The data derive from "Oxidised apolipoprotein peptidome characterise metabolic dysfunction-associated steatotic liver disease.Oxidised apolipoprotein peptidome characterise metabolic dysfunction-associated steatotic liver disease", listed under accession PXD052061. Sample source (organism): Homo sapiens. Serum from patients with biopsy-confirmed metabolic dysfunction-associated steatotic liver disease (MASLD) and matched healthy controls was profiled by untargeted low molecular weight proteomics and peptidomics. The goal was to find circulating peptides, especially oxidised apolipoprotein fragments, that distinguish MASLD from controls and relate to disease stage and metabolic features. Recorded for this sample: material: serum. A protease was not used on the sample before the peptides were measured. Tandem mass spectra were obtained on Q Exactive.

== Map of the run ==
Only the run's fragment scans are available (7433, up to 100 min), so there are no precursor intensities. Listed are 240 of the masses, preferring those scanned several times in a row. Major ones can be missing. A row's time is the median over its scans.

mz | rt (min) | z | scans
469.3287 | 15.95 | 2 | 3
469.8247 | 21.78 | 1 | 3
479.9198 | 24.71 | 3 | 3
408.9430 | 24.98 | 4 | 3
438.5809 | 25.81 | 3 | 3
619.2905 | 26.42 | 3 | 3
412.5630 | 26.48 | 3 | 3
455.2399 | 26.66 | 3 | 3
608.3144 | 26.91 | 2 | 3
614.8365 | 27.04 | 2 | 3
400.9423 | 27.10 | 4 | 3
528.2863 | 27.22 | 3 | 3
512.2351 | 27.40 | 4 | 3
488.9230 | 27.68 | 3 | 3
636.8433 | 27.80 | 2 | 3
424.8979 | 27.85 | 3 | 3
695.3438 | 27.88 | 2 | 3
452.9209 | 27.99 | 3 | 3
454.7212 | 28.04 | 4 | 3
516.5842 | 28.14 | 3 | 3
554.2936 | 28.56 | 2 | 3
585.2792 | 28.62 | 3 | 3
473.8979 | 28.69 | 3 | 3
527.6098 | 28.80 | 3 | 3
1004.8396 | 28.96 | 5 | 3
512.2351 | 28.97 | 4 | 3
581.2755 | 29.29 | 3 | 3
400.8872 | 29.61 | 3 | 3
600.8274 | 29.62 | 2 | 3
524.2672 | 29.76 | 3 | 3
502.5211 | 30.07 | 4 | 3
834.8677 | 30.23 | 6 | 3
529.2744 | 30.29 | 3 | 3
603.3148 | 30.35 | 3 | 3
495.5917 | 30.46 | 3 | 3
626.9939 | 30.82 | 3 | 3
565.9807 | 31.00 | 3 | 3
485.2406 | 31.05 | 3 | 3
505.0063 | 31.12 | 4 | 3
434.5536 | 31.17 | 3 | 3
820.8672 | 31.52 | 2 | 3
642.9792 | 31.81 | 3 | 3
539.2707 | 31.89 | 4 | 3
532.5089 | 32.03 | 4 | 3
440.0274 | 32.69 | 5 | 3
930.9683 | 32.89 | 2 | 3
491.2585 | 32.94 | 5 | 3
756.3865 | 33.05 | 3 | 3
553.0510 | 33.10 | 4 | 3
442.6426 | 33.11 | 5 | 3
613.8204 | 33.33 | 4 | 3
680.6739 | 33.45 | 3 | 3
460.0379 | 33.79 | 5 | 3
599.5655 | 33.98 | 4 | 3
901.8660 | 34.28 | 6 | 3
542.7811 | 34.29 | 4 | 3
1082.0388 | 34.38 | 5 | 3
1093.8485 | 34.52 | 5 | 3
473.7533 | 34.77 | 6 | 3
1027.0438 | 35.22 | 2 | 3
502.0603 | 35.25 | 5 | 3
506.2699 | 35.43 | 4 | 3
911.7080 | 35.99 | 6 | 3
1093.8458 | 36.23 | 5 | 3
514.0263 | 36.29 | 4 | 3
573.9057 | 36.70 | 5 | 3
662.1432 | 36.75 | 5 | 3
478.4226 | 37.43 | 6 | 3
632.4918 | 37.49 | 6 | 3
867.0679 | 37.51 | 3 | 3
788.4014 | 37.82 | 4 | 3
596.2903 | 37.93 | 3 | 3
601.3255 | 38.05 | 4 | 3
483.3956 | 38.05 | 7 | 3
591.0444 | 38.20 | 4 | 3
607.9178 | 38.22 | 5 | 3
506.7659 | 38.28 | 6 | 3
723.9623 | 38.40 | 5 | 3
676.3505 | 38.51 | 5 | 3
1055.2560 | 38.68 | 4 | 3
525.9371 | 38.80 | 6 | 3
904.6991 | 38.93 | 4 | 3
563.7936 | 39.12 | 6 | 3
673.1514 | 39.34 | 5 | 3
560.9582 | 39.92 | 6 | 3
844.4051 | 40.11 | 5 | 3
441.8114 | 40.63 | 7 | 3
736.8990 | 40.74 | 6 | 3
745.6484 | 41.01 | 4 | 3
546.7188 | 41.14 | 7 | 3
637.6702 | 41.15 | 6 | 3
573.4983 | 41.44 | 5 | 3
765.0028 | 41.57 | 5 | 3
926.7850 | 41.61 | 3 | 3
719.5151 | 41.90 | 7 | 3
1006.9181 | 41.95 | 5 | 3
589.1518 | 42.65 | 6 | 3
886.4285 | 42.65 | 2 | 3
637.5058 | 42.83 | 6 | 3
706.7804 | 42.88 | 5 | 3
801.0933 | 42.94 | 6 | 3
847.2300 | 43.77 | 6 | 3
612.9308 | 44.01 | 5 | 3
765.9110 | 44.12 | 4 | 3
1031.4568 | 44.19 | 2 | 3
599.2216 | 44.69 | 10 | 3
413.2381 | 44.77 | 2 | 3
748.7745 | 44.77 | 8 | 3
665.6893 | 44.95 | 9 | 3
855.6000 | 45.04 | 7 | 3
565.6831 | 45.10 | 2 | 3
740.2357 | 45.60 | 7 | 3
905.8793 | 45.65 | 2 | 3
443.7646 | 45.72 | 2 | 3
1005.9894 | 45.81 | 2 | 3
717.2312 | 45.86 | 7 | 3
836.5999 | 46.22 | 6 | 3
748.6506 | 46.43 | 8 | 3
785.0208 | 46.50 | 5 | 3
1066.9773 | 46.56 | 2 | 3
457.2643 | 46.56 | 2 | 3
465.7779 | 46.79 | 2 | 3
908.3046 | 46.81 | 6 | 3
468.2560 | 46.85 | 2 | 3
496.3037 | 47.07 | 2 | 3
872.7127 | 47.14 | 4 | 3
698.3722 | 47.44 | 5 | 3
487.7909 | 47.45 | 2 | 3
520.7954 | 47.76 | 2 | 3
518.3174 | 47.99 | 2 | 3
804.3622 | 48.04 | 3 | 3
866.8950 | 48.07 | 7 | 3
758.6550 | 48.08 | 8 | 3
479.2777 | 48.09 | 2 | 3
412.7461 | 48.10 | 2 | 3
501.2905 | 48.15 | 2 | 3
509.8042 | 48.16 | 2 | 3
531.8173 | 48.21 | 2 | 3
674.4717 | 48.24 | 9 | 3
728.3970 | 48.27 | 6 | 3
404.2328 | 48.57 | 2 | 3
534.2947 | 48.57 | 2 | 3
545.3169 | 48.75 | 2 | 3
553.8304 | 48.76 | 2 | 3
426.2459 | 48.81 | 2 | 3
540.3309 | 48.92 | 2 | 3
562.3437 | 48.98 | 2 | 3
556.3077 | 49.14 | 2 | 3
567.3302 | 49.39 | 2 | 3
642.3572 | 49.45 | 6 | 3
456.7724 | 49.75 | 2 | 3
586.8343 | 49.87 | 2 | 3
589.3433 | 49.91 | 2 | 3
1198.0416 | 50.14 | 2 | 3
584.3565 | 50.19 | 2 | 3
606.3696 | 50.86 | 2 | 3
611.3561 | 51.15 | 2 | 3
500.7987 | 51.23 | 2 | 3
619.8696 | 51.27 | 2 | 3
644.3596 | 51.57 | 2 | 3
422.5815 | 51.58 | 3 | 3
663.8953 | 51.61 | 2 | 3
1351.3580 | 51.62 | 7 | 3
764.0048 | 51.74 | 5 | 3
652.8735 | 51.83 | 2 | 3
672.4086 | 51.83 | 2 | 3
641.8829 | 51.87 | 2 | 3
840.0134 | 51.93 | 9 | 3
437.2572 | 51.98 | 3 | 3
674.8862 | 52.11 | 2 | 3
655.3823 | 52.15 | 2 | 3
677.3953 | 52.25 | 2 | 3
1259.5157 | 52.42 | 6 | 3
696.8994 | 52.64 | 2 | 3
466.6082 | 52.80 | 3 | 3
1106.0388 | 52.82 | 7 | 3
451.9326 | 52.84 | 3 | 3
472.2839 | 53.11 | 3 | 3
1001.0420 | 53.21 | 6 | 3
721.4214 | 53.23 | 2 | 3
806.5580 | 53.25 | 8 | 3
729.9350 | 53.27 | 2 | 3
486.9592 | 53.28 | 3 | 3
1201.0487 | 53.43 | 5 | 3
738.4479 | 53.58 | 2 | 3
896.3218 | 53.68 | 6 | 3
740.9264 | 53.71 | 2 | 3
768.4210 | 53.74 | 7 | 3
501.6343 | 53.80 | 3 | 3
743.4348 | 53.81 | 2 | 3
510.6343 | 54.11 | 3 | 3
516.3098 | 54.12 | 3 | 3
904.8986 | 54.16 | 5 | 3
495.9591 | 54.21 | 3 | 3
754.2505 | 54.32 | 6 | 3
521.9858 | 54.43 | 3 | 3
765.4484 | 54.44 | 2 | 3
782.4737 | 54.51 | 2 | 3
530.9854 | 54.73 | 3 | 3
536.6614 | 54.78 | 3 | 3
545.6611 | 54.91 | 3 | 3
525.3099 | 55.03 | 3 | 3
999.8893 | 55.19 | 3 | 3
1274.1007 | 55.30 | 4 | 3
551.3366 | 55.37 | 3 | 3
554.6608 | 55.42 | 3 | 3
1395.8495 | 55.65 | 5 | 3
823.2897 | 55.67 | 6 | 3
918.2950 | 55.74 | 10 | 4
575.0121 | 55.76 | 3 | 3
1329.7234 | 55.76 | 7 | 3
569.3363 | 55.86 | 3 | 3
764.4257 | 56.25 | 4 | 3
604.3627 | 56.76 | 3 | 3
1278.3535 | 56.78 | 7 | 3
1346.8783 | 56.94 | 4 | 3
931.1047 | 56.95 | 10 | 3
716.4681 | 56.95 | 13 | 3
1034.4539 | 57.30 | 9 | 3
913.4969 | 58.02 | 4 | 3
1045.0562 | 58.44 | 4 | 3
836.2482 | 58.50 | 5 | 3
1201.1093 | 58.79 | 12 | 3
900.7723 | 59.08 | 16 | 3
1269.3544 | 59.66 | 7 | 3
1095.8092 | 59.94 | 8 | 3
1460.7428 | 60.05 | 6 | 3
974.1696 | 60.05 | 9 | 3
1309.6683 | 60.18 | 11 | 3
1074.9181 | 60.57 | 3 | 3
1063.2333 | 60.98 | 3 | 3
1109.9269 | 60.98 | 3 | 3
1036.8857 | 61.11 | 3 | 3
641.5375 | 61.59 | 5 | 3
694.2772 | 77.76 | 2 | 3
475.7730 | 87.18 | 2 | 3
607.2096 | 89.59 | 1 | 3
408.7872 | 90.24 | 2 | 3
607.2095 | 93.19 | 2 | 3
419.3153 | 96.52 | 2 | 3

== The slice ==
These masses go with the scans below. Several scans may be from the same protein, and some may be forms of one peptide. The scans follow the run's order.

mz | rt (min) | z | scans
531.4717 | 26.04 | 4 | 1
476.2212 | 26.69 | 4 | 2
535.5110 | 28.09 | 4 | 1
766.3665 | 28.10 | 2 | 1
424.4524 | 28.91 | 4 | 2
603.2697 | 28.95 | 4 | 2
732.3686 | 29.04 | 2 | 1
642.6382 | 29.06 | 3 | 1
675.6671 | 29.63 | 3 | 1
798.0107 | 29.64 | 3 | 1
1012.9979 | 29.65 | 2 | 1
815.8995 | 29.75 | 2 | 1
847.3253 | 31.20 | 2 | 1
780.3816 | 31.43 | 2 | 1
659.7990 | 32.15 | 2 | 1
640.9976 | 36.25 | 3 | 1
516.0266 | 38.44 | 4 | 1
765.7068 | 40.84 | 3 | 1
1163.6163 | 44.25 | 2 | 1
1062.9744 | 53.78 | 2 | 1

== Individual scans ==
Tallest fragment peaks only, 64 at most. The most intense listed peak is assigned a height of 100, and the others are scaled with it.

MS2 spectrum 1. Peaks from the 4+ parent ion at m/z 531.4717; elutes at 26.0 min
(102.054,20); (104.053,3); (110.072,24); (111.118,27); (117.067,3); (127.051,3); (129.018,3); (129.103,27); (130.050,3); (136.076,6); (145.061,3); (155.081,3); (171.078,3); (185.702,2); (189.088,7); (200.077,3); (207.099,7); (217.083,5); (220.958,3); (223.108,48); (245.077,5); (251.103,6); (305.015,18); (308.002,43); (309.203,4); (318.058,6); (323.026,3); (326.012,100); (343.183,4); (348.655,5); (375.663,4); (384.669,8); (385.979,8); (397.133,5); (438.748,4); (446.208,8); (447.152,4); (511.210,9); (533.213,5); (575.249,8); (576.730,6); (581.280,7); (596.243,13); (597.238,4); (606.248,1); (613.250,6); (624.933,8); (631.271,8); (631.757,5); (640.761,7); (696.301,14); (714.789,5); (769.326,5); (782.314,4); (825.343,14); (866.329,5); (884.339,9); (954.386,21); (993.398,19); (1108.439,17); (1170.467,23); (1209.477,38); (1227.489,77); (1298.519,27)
Ions assigned:
y2+ +ST	207.10
y4++ +TH	223.11
y6+ +EG	631.27
y7++ +H	384.67
y9+ +AD	954.39
y11+ +SE	1170.47
y12+ +G	1227.49
y13+ +A	1298.52
y18+++	624.93
b2+ +SY	251.10
b5+ +KMA	581.28
b6+ +D	696.30
b6++	348.66
b7+ +E	825.34
y1-H2O+	102.05
y2-H2O+	189.09
y6-H2O+	613.25
y7-H2O++	375.66
y10-H2O++	533.21
y12-H2O+	1209.48
y13-H2O++	640.76
b11-NH3++	576.73
b19-H2O++	993.40
int GS-CO	117.07
int GS-H2O	127.05
int GS	145.06
int SE	217.08
int DE	245.08
int KMAD	446.21
int MADE	447.15
imm(M)	104.05
imm(H)	110.07
imm(Y)	136.08
Interpretation: SYKMADEAGSEADHEGTHST
Confidence in the match: 99%
Alternatives: none

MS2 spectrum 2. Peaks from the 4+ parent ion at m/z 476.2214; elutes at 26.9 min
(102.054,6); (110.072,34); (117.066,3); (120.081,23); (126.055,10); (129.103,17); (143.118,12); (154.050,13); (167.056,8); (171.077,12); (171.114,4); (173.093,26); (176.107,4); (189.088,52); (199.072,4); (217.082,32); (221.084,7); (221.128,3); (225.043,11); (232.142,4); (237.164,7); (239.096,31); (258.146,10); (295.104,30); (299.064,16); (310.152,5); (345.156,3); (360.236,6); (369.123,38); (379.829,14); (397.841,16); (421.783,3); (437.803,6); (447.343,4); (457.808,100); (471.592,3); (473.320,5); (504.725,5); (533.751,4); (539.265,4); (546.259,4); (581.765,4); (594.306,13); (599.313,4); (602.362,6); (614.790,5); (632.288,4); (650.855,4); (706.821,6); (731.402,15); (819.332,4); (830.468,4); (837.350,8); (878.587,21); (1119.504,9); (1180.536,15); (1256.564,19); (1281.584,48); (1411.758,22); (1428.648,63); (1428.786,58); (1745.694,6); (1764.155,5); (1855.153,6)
Ions assigned:
y2+ +PG	173.09
y3+ +H	310.15
y8+	837.35
y10++ +TK	533.75
y11+ +N	1180.54
y13+ +FT	1428.65
b2+ +SE	217.08
y8-H2O+	819.33
y11-H2O++	581.77
b2-H2O+	199.07
a2+	189.09
int SGI	258.15
imm(E)	102.05
imm(H)	110.07
imm(F)	120.08
Interpretation: SESGIFTNTKESSSHHPG
Confidence in the match: 90%
Alternatives: none

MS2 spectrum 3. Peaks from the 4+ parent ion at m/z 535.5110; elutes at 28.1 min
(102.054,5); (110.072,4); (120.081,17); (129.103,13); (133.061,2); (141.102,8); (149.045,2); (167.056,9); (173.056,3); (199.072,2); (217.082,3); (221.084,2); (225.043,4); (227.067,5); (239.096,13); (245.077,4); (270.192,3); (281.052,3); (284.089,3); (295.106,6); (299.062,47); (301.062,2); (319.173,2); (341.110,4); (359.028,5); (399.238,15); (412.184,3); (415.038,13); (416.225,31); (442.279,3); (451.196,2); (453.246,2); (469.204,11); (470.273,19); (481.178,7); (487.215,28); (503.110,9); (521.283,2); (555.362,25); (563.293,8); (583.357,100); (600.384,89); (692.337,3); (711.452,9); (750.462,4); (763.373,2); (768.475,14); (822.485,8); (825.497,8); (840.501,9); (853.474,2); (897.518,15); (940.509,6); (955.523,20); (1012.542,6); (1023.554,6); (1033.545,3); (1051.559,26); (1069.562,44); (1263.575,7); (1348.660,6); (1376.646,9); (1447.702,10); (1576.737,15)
Ions assigned:
y3+ +SRG	319.17
y4+ +P	416.23
y5+ +F	563.29
y6+ +E	692.34
y7+ +A	763.37
b12+	1263.58
b13+ +I	1376.65
b14+ +A	1447.70
b15+ +E	1576.74
b2-NH3+	199.07
a13+	1348.66
imm(E)	102.05
imm(H)	110.07
imm(F)	120.08
Interpretation: TNTKESSSHHPGIAEFPSRG
Confidence in the match: 90%
Alternatives: none

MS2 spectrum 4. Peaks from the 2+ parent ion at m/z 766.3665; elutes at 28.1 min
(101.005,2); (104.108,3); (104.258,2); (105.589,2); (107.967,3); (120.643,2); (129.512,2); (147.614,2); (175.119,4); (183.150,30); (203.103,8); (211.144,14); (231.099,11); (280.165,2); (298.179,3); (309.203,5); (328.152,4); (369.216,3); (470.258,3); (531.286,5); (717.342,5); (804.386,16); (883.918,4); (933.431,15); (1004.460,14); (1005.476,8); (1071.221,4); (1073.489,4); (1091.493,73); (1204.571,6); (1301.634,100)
Ions assigned:
y1+ +R	175.12
y4+ +QVE	531.29
y6+ +GE	717.34
y7+ +S	804.39
y8+ +E	933.43
y9+ +A	1004.46
y10+ +S	1091.49
y11+ +I	1204.57
y12+ +P	1301.63
b2+ +TE	231.10
b3+ +P	328.15
y10-H2O+	1073.49
a2+	203.10
int PI-CO	183.15
int PI	211.14
int PIS-H2O	280.17
int PIS	298.18
int PISA	369.22
Interpretation: TEPISAESGEQVER
Confidence in the match: 99%
Alternatives: none

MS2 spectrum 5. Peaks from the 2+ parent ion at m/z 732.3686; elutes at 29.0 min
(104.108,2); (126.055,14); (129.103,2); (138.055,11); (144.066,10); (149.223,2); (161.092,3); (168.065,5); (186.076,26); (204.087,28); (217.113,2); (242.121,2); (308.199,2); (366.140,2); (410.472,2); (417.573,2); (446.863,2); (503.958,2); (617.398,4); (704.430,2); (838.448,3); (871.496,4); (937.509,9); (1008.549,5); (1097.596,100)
Ions assigned: none
Interpretation: no peptide assigned

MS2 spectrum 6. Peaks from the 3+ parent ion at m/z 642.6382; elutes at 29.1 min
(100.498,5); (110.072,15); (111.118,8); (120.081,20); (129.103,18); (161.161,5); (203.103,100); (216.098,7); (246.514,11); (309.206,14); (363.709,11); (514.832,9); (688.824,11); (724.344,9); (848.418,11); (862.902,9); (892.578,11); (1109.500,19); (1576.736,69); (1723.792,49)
Ions assigned:
y2+ +PS	203.10
b2+ +TN	216.10
b10+	1109.50
b13++ +PGI	688.82
b14++ +A	724.34
b15+ +E	1576.74
b16+ +F	1723.79
imm(H)	110.07
imm(F)	120.08
Interpretation: TNTKESSSHHPGIAEFPS
Confidence in the match: 90%
Alternatives: none

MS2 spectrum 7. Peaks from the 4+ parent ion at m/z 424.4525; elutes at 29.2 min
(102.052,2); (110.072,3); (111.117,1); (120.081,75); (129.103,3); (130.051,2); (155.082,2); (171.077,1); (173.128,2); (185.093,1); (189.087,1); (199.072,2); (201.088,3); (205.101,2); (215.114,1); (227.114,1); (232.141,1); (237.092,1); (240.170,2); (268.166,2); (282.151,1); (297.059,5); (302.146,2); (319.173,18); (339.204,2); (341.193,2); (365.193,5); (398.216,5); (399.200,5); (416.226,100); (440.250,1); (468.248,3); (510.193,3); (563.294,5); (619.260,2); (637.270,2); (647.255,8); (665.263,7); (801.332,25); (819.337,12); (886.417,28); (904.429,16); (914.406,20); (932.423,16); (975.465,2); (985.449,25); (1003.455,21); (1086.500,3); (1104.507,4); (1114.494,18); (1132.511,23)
Relative to scan 3, the neutral mass is about 444.23 Da lighter. Recurring here: that scan's y3+, y4+ and y5+. Moved by the same mass: scan 3's b12+ to 819.34 (b8+ here), b13+ to 932.42 (b9+ here), b14+ to 1003.46 (b10+ here), b15+ to 1132.51 (b11+ here).
Ions assigned:
y2+ +RG	232.14
y3+ +S	319.17
y4+ +P	416.23
y5+ +F	563.29
y5++	282.15
b6+	665.26
b8+ +PG	819.34
b9+ +I	932.42
b10+ +A	1003.46
b11+ +E	1132.51
y2-NH3+	215.11
y3-NH3+	302.15
y4-H2O+	398.22
y4-NH3+	399.20
b2-H2O+	199.07
b5-H2O+	510.19
b6-H2O+	647.26
b8-H2O+	801.33
b9-H2O+	914.41
b10-H2O+	985.45
b11-H2O+	1114.49
a2+	189.09
a6+	637.27
a9+	904.43
a10+	975.47
a11+	1104.51
int PG	155.08
int PS	185.09
int AE	201.09
int PGI	268.17
int PGIA	339.20
int PSR	341.19
int PGIAE	468.25
imm(H)	110.07
imm(F)	120.08
Interpretation: ESSSHHPGIAEFPSRG
Confidence in the match: 99%
Alternatives: none

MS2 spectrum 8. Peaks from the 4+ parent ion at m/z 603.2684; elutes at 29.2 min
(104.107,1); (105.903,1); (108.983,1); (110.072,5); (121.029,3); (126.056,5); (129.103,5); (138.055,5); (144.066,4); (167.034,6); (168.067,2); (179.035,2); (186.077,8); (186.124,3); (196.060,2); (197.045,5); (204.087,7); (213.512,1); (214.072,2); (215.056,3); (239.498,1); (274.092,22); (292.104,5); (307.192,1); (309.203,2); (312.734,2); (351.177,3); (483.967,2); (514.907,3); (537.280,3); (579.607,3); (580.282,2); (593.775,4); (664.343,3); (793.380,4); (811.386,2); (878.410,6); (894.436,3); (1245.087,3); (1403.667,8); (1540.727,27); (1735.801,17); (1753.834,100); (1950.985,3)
Ions assigned: none
Interpretation: unassigned

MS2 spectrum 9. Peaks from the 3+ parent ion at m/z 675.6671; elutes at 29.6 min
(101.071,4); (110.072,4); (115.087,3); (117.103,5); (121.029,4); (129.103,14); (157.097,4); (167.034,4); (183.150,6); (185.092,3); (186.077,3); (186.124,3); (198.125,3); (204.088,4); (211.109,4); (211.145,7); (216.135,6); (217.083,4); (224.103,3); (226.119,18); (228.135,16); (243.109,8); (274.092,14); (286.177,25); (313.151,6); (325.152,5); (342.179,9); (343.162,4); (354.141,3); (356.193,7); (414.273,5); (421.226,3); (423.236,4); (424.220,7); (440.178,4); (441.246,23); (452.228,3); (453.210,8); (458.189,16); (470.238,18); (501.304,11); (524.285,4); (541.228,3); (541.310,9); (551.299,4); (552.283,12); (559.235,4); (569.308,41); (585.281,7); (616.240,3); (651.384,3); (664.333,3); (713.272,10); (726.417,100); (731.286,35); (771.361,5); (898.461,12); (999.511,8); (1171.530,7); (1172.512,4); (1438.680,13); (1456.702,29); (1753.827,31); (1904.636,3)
Ions assigned:
y3+ +PLG	286.18
y4+ +K	414.27
y5+ +S	501.30
y7+ +PQ	726.42
y8++ +D	421.23
y9+ +G	898.46
y10+ +T	999.51
y15+	1456.70
b2+ +VQ	228.14
b3+ +Q	356.19
b4+ +N	470.24
b5+ +V	569.31
y15-H2O+	1438.68
b2-NH3+	211.11
b4-H2O+	452.23
b4-NH3+	453.21
b5-H2O+	551.30
b5-NH3+	552.28
a5+	541.31
int PS-CO	157.10
int PL-CO	183.15
int PS	185.09
int PQ-CO	198.13
int PL	211.15
int SK	216.14
int TD	217.08
int PQ	226.12
int QN	243.11
int PQS	313.15
int QNV	342.18
int PSGT	343.16
int PQSK	441.25
int PSGTD	458.19
int PSGTDT	559.24
int PQSKPL	651.38
imm(Q)	101.07
Interpretation: VQQNVPSGTDTGDPQSKPLG
Confidence in the match: 99%
Alternatives: none

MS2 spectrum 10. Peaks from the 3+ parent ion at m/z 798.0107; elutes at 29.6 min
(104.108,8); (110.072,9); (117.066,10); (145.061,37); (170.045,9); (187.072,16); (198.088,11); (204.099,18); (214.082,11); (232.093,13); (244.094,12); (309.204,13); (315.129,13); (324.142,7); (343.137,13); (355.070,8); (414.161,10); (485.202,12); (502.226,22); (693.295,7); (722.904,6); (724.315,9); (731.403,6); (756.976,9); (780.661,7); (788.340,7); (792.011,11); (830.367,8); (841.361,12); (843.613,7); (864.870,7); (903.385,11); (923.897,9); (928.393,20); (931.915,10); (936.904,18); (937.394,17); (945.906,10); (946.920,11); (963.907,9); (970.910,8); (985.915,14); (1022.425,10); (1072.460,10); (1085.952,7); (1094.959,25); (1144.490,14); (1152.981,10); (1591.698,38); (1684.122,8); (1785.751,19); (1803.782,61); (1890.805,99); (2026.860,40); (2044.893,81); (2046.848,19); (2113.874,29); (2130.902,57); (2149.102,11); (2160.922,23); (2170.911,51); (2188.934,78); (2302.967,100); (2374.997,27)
Ions assigned:
y2+ +NA	204.10
y6+	502.23
y21+	2160.92
b2+ +SG	145.06
b3+ +S	232.09
b8+	841.36
b9+ +S	928.39
b15+	1591.70
b17+ +PD	1803.78
b18+ +S	1890.81
b18++	945.91
b20+ +PG	2044.89
b22+ +SG	2188.93
b23+ +N	2302.97
y2-NH3+	187.07
y3-NH3+	244.09
y6-NH3+	485.20
y15-NH3++	724.32
y21-NH3++	1072.46
y23-NH3++	1144.49
b3-H2O+	214.08
b4-H2O+	315.13
b17-H2O+	1785.75
b18-H2O++	936.90
b18-NH3++	937.39
b19-NH3++	985.92
b20-H2O+	2026.86
b22-H2O+	2170.91
a2+	117.07
precursor-H2O+++	792.01
imm(H)	110.07
Interpretation: SGSTGQWHSESGSFRPDSPGSGNA
Confidence in the match: 90%
Alternatives: none

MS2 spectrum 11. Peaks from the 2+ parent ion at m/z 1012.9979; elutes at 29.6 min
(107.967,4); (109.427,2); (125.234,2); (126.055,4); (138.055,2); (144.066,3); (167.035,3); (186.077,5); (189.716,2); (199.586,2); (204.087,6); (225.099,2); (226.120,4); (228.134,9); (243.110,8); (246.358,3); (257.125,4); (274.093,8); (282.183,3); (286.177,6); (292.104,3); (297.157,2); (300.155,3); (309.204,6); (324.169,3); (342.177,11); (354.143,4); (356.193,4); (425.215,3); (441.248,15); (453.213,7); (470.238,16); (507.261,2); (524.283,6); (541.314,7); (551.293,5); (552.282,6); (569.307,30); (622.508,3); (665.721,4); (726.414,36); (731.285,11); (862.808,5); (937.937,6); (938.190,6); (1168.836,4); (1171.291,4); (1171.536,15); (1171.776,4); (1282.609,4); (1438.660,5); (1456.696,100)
Same neutral mass as scan 9, at another charge and at about the same time. Shared peaks include scan 9's b2+, b3+, b4+, b5+, y3+, y7+ and y15+.
Ions assigned:
y3+ +PLG	286.18
y7+	726.41
y15+	1456.70
b2+ +VQ	228.13
b3+ +Q	356.19
b4+ +N	470.24
b5+ +V	569.31
b4-NH3+	453.21
b5-H2O+	551.29
b5-NH3+	552.28
a5+	541.31
int PQ	226.12
int QN	243.11
int QQ	257.13
int QNV	342.18
int PQSK	441.25
Interpretation: VQQNVPSGTDTGDPQSKPLG
Confidence in the match: 90%
Alternatives: none

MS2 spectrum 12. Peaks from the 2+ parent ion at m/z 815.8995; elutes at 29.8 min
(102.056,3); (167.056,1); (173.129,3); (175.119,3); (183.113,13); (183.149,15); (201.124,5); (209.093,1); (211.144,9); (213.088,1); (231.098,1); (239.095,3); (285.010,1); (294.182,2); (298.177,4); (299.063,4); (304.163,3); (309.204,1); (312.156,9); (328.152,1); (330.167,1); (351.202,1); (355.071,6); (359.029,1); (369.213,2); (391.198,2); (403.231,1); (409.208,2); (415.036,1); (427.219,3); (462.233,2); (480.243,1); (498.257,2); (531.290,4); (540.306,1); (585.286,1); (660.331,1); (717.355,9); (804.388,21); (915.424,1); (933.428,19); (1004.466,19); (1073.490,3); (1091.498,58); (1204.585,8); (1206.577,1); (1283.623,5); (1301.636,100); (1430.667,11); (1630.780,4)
Relative to scan 4, the neutral mass is about 99.07 Da heavier. The peaks in common include that scan's y4+, y6+, y7+, y8+, y9+, y10+, y11+ and y12+. Shifted by that mass: scan 4's b2+ to 330.17 (b3+ here), b3+ to 427.22 (b4+ here).
Ions assigned:
y1+ +R	175.12
y2+ +E	304.16
y3+ +V	403.23
y4+ +Q	531.29
y5+ +E	660.33
y6+ +G	717.36
y7+ +S	804.39
y8+ +E	933.43
y9+ +A	1004.47
y10+ +S	1091.50
y11+ +I	1204.59
y12+ +P	1301.64
y13+ +E	1430.67
b2+ +VT	201.12
b3+ +E	330.17
b4+ +P	427.22
b5+ +I	540.31
y8-H2O+	915.42
y10-H2O+	1073.49
y12-H2O+	1283.62
b2-H2O+	183.11
b3-H2O+	312.16
b4-H2O+	409.21
a2+	173.13
int PI-CO	183.15
int PI	211.14
int TE-H2O	213.09
int TE	231.10
int PIS	298.18
int TEP	328.15
int PISA	369.21
int PISAE	498.26
int PISAES	585.29
imm(E)	102.06
Interpretation: VTEPISAESGEQVER
Confidence in the match: 99%
Alternatives: none

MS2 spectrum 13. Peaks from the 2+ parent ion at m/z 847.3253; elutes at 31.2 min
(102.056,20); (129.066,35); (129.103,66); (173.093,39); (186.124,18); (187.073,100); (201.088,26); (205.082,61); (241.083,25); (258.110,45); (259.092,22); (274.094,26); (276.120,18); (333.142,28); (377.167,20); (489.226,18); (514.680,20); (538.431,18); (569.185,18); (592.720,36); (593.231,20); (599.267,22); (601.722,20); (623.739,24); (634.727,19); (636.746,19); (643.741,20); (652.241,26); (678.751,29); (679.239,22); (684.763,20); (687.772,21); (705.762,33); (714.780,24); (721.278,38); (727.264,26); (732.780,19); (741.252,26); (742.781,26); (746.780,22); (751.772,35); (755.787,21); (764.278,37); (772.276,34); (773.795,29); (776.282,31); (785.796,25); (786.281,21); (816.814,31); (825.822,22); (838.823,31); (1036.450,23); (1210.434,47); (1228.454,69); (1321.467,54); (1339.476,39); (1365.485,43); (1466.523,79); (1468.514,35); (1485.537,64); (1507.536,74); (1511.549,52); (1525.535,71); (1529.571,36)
Ions assigned: none
Interpretation: no confident match

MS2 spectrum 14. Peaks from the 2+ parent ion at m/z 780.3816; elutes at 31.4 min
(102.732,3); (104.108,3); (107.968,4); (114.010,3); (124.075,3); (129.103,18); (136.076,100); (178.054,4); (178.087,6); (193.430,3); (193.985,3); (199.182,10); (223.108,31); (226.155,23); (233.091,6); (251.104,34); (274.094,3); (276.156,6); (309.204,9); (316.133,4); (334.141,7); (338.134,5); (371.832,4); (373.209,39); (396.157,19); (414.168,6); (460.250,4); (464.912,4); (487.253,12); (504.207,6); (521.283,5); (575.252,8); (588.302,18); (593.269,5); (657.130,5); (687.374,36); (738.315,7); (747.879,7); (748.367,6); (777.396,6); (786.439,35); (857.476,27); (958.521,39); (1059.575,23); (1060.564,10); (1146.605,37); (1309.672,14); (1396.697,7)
Ions assigned:
y2+ +KE	276.16
y3+ +P	373.21
y4+ +N	487.25
y5+ +T	588.30
y6+ +V	687.37
y7+ +V	786.44
y8+ +A	857.48
y9+ +T	958.52
y10+ +T	1059.58
y11+ +S	1146.61
y12+ +Y	1309.67
y13+ +S	1396.70
b2+ +YS	251.10
b3+ +Y	414.17
y10-H2O++	521.28
b2-H2O+	233.09
b3-H2O+	396.16
a2+	223.11
int PK	226.16
int SYS	338.13
imm(Y)	136.08
Interpretation: YSYSTTAVVTNPKE
Confidence in the match: 99%
Alternatives: none

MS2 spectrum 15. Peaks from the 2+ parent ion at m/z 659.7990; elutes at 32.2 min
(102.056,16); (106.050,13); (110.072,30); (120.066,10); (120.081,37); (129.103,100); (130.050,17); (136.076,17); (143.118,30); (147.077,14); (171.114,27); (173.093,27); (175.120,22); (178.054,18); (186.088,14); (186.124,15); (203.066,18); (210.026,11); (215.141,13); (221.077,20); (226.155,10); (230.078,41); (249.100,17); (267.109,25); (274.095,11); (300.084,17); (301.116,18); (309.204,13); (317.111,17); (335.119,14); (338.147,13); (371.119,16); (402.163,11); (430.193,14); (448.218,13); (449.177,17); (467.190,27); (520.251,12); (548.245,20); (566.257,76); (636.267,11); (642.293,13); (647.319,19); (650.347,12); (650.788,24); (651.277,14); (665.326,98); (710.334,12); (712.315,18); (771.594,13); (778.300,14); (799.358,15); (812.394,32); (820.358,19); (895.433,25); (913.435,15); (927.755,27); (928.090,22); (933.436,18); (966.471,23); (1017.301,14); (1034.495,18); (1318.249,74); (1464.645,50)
Ions assigned:
y1+ +S	106.05
y2+ +D	221.08
y3+ +N	335.12
b2+ +EH	267.11
b3+ +A	338.15
b4+ +E	467.19
b5+ +V	566.26
b6+ +V	665.33
b7+ +F	812.39
b8+ +T	913.44
y2-H2O+	203.07
y3-H2O+	317.11
y6-H2O+	636.27
b2-H2O+	249.10
b4-H2O+	449.18
b5-H2O+	548.25
b6-H2O+	647.32
b8-H2O+	895.43
b8-H2O++	448.22
b9-H2O+	966.47
a1+	102.06
precursor-H2O++	650.79
int TA	173.09
int AN	186.09
int ND	230.08
int AND	301.12
int TAND	402.16
imm(H)	110.07
imm(F)	120.08
Interpretation: EHAEVVFTANDS
Confidence in the match: 99%
Alternatives: none

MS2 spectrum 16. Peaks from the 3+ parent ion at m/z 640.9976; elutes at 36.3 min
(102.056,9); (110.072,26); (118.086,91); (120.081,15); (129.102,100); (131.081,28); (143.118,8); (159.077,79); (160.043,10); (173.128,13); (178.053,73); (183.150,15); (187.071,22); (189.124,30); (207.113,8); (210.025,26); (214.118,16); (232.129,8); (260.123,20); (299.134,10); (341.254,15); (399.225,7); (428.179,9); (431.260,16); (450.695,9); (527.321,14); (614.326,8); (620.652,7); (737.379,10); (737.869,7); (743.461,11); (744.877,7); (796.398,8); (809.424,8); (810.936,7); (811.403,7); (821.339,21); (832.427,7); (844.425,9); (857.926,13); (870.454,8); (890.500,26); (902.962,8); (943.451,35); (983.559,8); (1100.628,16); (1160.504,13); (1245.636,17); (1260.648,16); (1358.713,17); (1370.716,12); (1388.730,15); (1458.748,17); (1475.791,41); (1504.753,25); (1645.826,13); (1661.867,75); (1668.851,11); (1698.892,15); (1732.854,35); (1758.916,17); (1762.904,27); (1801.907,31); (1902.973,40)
Ions assigned:
y1+ +V	118.09
y2+ +A	189.12
y7+	743.46
y8+ +M[+15.9949]	890.50
y10+ +PL	1100.63
y11+ +C[+57.0215]	1260.65
y13+ +SK	1475.79
y15+ +GE	1661.87
y16+ +T	1762.90
b2+ +TG	159.08
b3+ +T	260.12
b8+	821.34
b14+	1504.75
b15++ +L	809.42
b16+ +D	1732.85
y4-H2O+	399.23
y13-NH3+	1458.75
y17-H2O+	1801.91
b4-H2O+	299.13
b5-H2O+	428.18
b9-H2O++	450.70
b11-H2O+	1160.50
b16-CH4SO+	1668.85
b16-H2O++	857.93
a2+	131.08
a3+	232.13
int GE	187.07
int KVL	341.25
imm(E)	102.06
Interpretation: TGTGESKC[+57.0215]PLM[+15.9949]VKVLDAV
Confidence in the match: 99%
Alternatives: none

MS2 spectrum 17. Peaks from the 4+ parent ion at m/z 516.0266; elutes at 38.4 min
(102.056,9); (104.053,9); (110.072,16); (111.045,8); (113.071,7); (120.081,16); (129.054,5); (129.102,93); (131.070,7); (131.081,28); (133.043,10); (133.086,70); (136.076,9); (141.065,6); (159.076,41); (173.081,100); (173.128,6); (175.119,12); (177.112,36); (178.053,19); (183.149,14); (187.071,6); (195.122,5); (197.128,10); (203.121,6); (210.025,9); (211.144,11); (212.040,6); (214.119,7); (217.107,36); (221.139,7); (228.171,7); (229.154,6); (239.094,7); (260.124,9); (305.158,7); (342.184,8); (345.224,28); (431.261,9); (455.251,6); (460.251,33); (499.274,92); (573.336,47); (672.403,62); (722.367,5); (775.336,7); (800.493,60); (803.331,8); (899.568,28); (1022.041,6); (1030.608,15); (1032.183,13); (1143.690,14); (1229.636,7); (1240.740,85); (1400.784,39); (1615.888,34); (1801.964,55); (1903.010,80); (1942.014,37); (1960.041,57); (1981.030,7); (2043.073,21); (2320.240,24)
Compared with scan 16, this peptide measures about 140.11 Da heavier. The peaks in common include that scan's b2+ and b3+. Moved by the same mass: scan 16's y8+ to 1030.61 (y9+ here), y10+ to 1240.74 (y11+ here), y11+ to 1400.78 (y12+ here), y13+ to 1615.89 (y14+ here), y15+ to 1801.96 (y16+ here).
Ions assigned:
y1+ +R	175.12
y3+ +AV	345.22
y4+ +D	460.25
y5+ +L	573.34
y6+ +V	672.40
y7+ +K	800.49
y8+ +V	899.57
y9+ +M	1030.61
y10+ +L	1143.69
y11+ +P	1240.74
y12+ +C[+57.0215]	1400.78
y14+ +SK	1615.89
y16+ +GE	1801.96
y17+ +T	1903.01
y18+ +G	1960.04
b2+ +TG	159.08
b3+ +T	260.12
y18-H2O+	1942.01
b2-H2O+	141.07
b8-H2O+	803.33
a2+	131.08
int PL-CO	183.15
int GE	187.07
int PL	211.14
int VK	228.17
int PLM	342.18
imm(E)	102.06
imm(M)	104.05
imm(C(cam))	133.04
Interpretation: TGTGESKC[+57.0215]PLMVKVLDAVR
Confidence in the match: 99%
Alternatives: none

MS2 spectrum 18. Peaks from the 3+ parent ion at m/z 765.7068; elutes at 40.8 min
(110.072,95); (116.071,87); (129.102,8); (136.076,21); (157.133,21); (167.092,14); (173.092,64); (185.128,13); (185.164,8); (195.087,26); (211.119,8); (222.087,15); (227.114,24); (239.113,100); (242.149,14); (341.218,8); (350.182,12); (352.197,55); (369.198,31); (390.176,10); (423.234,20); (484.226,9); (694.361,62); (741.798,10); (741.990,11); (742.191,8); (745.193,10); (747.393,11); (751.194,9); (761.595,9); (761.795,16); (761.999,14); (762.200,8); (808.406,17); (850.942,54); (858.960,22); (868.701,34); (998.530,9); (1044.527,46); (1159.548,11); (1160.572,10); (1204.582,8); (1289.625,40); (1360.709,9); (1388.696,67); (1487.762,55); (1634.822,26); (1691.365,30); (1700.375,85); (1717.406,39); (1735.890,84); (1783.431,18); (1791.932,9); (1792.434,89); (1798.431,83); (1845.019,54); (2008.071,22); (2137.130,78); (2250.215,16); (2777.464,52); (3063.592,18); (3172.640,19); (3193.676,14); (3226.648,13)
Ions assigned:
y1+ +P	116.07
y2+ +G	173.09
b2+ +AL	185.13
b3+ +G	242.15
b12+	1289.63
b13+ +V	1388.70
b14+ +V	1487.76
b15+ +F	1634.82
b16+ +T	1735.89
a2+	157.13
imm(H)	110.07
Interpretation: ALGISPFHEHAEVVFTANDSGP
Confidence in the match: 90%
Alternatives: none

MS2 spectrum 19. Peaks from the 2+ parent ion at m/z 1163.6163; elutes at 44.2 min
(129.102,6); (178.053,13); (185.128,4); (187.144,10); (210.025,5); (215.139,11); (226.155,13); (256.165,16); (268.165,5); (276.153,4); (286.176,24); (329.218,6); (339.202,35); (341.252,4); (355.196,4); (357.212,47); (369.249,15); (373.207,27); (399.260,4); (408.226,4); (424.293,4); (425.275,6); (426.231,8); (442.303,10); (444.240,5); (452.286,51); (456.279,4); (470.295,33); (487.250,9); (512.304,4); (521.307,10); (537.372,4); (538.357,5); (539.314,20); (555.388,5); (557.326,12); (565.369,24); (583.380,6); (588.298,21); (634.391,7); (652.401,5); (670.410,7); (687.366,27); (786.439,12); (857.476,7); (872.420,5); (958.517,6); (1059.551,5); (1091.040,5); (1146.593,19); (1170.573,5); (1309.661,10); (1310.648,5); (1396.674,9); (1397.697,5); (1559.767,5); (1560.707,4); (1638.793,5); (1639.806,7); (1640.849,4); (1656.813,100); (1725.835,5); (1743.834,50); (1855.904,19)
Against scan 14, this peptide measures about 766.47 Da heavier. Shared peaks include scan 14's y6+, y7+, y8+, y9+, y10+, y11+, y12+ and y13+.
Ions assigned:
y2+ +KE	276.15
y3+ +P	373.21
y4+ +N	487.25
y5+ +T	588.30
y6+ +V	687.37
y7+ +V	786.44
y8+ +A	857.48
y9+ +T	958.52
y10+ +T	1059.55
y11+ +S	1146.59
y12+ +Y	1309.66
y13+ +S	1396.67
y14+ +Y	1559.77
y15+ +P	1656.81
y16+ +S	1743.83
y16++	872.42
b2+ +TI	215.14
b3+ +A	286.18
b4+ +A	357.21
b5+ +L	470.30
b6+ +L	583.38
b7+ +S	670.41
y3-H2O+	355.20
y15-H2O+	1638.79
y16-H2O+	1725.84
b3-H2O+	268.17
b4-H2O+	339.20
b5-H2O+	452.29
b6-H2O+	565.37
b7-H2O+	652.40
a2+	187.14
a4+	329.22
a5+	442.30
a6+	555.39
int IA	185.13
int PK	226.16
int IAA	256.17
int IAAL	369.25
y15-H2O+ iso1	1639.81
Interpretation: TIAALLSPYSYSTTAVVTNPKE
Confidence in the match: 99%
Alternatives: none

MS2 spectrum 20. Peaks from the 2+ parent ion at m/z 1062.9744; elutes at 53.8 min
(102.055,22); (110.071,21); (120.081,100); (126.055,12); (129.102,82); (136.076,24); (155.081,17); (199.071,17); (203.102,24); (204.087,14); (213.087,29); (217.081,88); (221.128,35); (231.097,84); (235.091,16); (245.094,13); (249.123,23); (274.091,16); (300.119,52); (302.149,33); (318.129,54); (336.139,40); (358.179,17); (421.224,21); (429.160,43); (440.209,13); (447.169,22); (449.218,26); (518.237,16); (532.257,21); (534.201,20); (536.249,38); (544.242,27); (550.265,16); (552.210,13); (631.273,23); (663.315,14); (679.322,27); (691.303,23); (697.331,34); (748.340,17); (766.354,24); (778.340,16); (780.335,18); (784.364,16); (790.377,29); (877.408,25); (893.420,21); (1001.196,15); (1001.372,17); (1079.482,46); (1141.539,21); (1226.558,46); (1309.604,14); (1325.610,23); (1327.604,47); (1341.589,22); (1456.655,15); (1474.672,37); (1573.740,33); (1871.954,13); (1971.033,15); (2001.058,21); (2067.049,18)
Ions assigned:
y2+ +ES	235.09
y3+ +T	336.14
y5+ +SE	552.21
y12+	1341.59
b2+ +TF	249.12
b5+ +PGF	550.27
b6+ +F	697.33
b7+ +S	784.36
b10+ +PM[+15.9949]L	1141.54
b12+ +GE	1327.60
b13+ +F	1474.67
b14+ +V	1573.74
y2-H2O+	217.08
y3-H2O+	318.13
y4-H2O+	447.17
y5-H2O+	534.20
y7-H2O+	780.34
y10-H2O+	1079.48
b5-H2O+	532.26
b6-H2O+	679.32
b7-H2O+	766.35
b12-H2O+	1309.60
b13-H2O+	1456.66
a2+	221.13
int PG	155.08
int ET-CO	203.10
int ET-H2O	213.09
int ET	231.10
int PM[+15.9949]	245.09
int FPG	302.15
int PM[+15.9949]L	358.18
int FPGF	449.22
int PGFFS	536.25
int PM[+15.9949]LGE	544.24
imm(E)	102.06
imm(F)	120.08
Interpretation: TFPGFFSPM[+15.9949]LGEFVSETES
Confidence in the match: 99%
Alternatives: none

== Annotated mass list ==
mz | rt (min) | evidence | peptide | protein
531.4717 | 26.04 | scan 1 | SYKMADEAGSEADHEGTHST | FGA
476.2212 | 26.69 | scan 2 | SESGIFTNTKESSSHHPG | FGA
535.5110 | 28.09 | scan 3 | TNTKESSSHHPGIAEFPSRG | FGA
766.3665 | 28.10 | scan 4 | TEPISAESGEQVER | APOL1
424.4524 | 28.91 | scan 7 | ESSSHHPGIAEFPSRG | FGA
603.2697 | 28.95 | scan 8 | unknown | -
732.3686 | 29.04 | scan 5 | unknown | -
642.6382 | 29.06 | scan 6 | TNTKESSSHHPGIAEFPS | FGA
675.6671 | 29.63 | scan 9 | VQQNVPSGTDTGDPQSKPLG | APOL1
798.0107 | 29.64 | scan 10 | SGSTGQWHSESGSFRPDSPGSGNA | FGA
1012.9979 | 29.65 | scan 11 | VQQNVPSGTDTGDPQSKPLG | APOL1
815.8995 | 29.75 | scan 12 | VTEPISAESGEQVER | APOL1
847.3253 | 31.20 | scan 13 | unknown | -
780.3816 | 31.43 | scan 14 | YSYSTTAVVTNPKE | TTR
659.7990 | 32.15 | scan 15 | EHAEVVFTANDS | TTR
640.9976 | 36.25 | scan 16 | TGTGESKC[+57.0215]PLM[+15.9949]VKVLDAV | TTR
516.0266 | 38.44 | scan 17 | TGTGESKC[+57.0215]PLMVKVLDAVR | TTR
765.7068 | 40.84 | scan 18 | ALGISPFHEHAEVVFTANDSGP | TTR
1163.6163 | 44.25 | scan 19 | TIAALLSPYSYSTTAVVTNPKE | TTR
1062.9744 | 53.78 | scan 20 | TFPGFFSPM[+15.9949]LGEFVSETES | FGA

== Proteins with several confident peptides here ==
- Scans 1, 2, 3, 6, 7, 10 and 20: 7 peptides of Fibrinogen alpha chain (FGA, P02671). These scans cover residues 380-403, 528-546, 549-574 and 600-619 of its 866 residues.
- Scans 4, 9, 11 and 12: 3 peptides of Apolipoprotein L1 (APOL1, O14791). These scans cover residues 34-53 and 306-320 of its 398 residues.
- Scans 14, 15, 16, 17, 18 and 19: 6 peptides of Transthyretin (TTR, P02766). These scans cover residues 23-41, 101-122 and 126-147 of its 147 residues.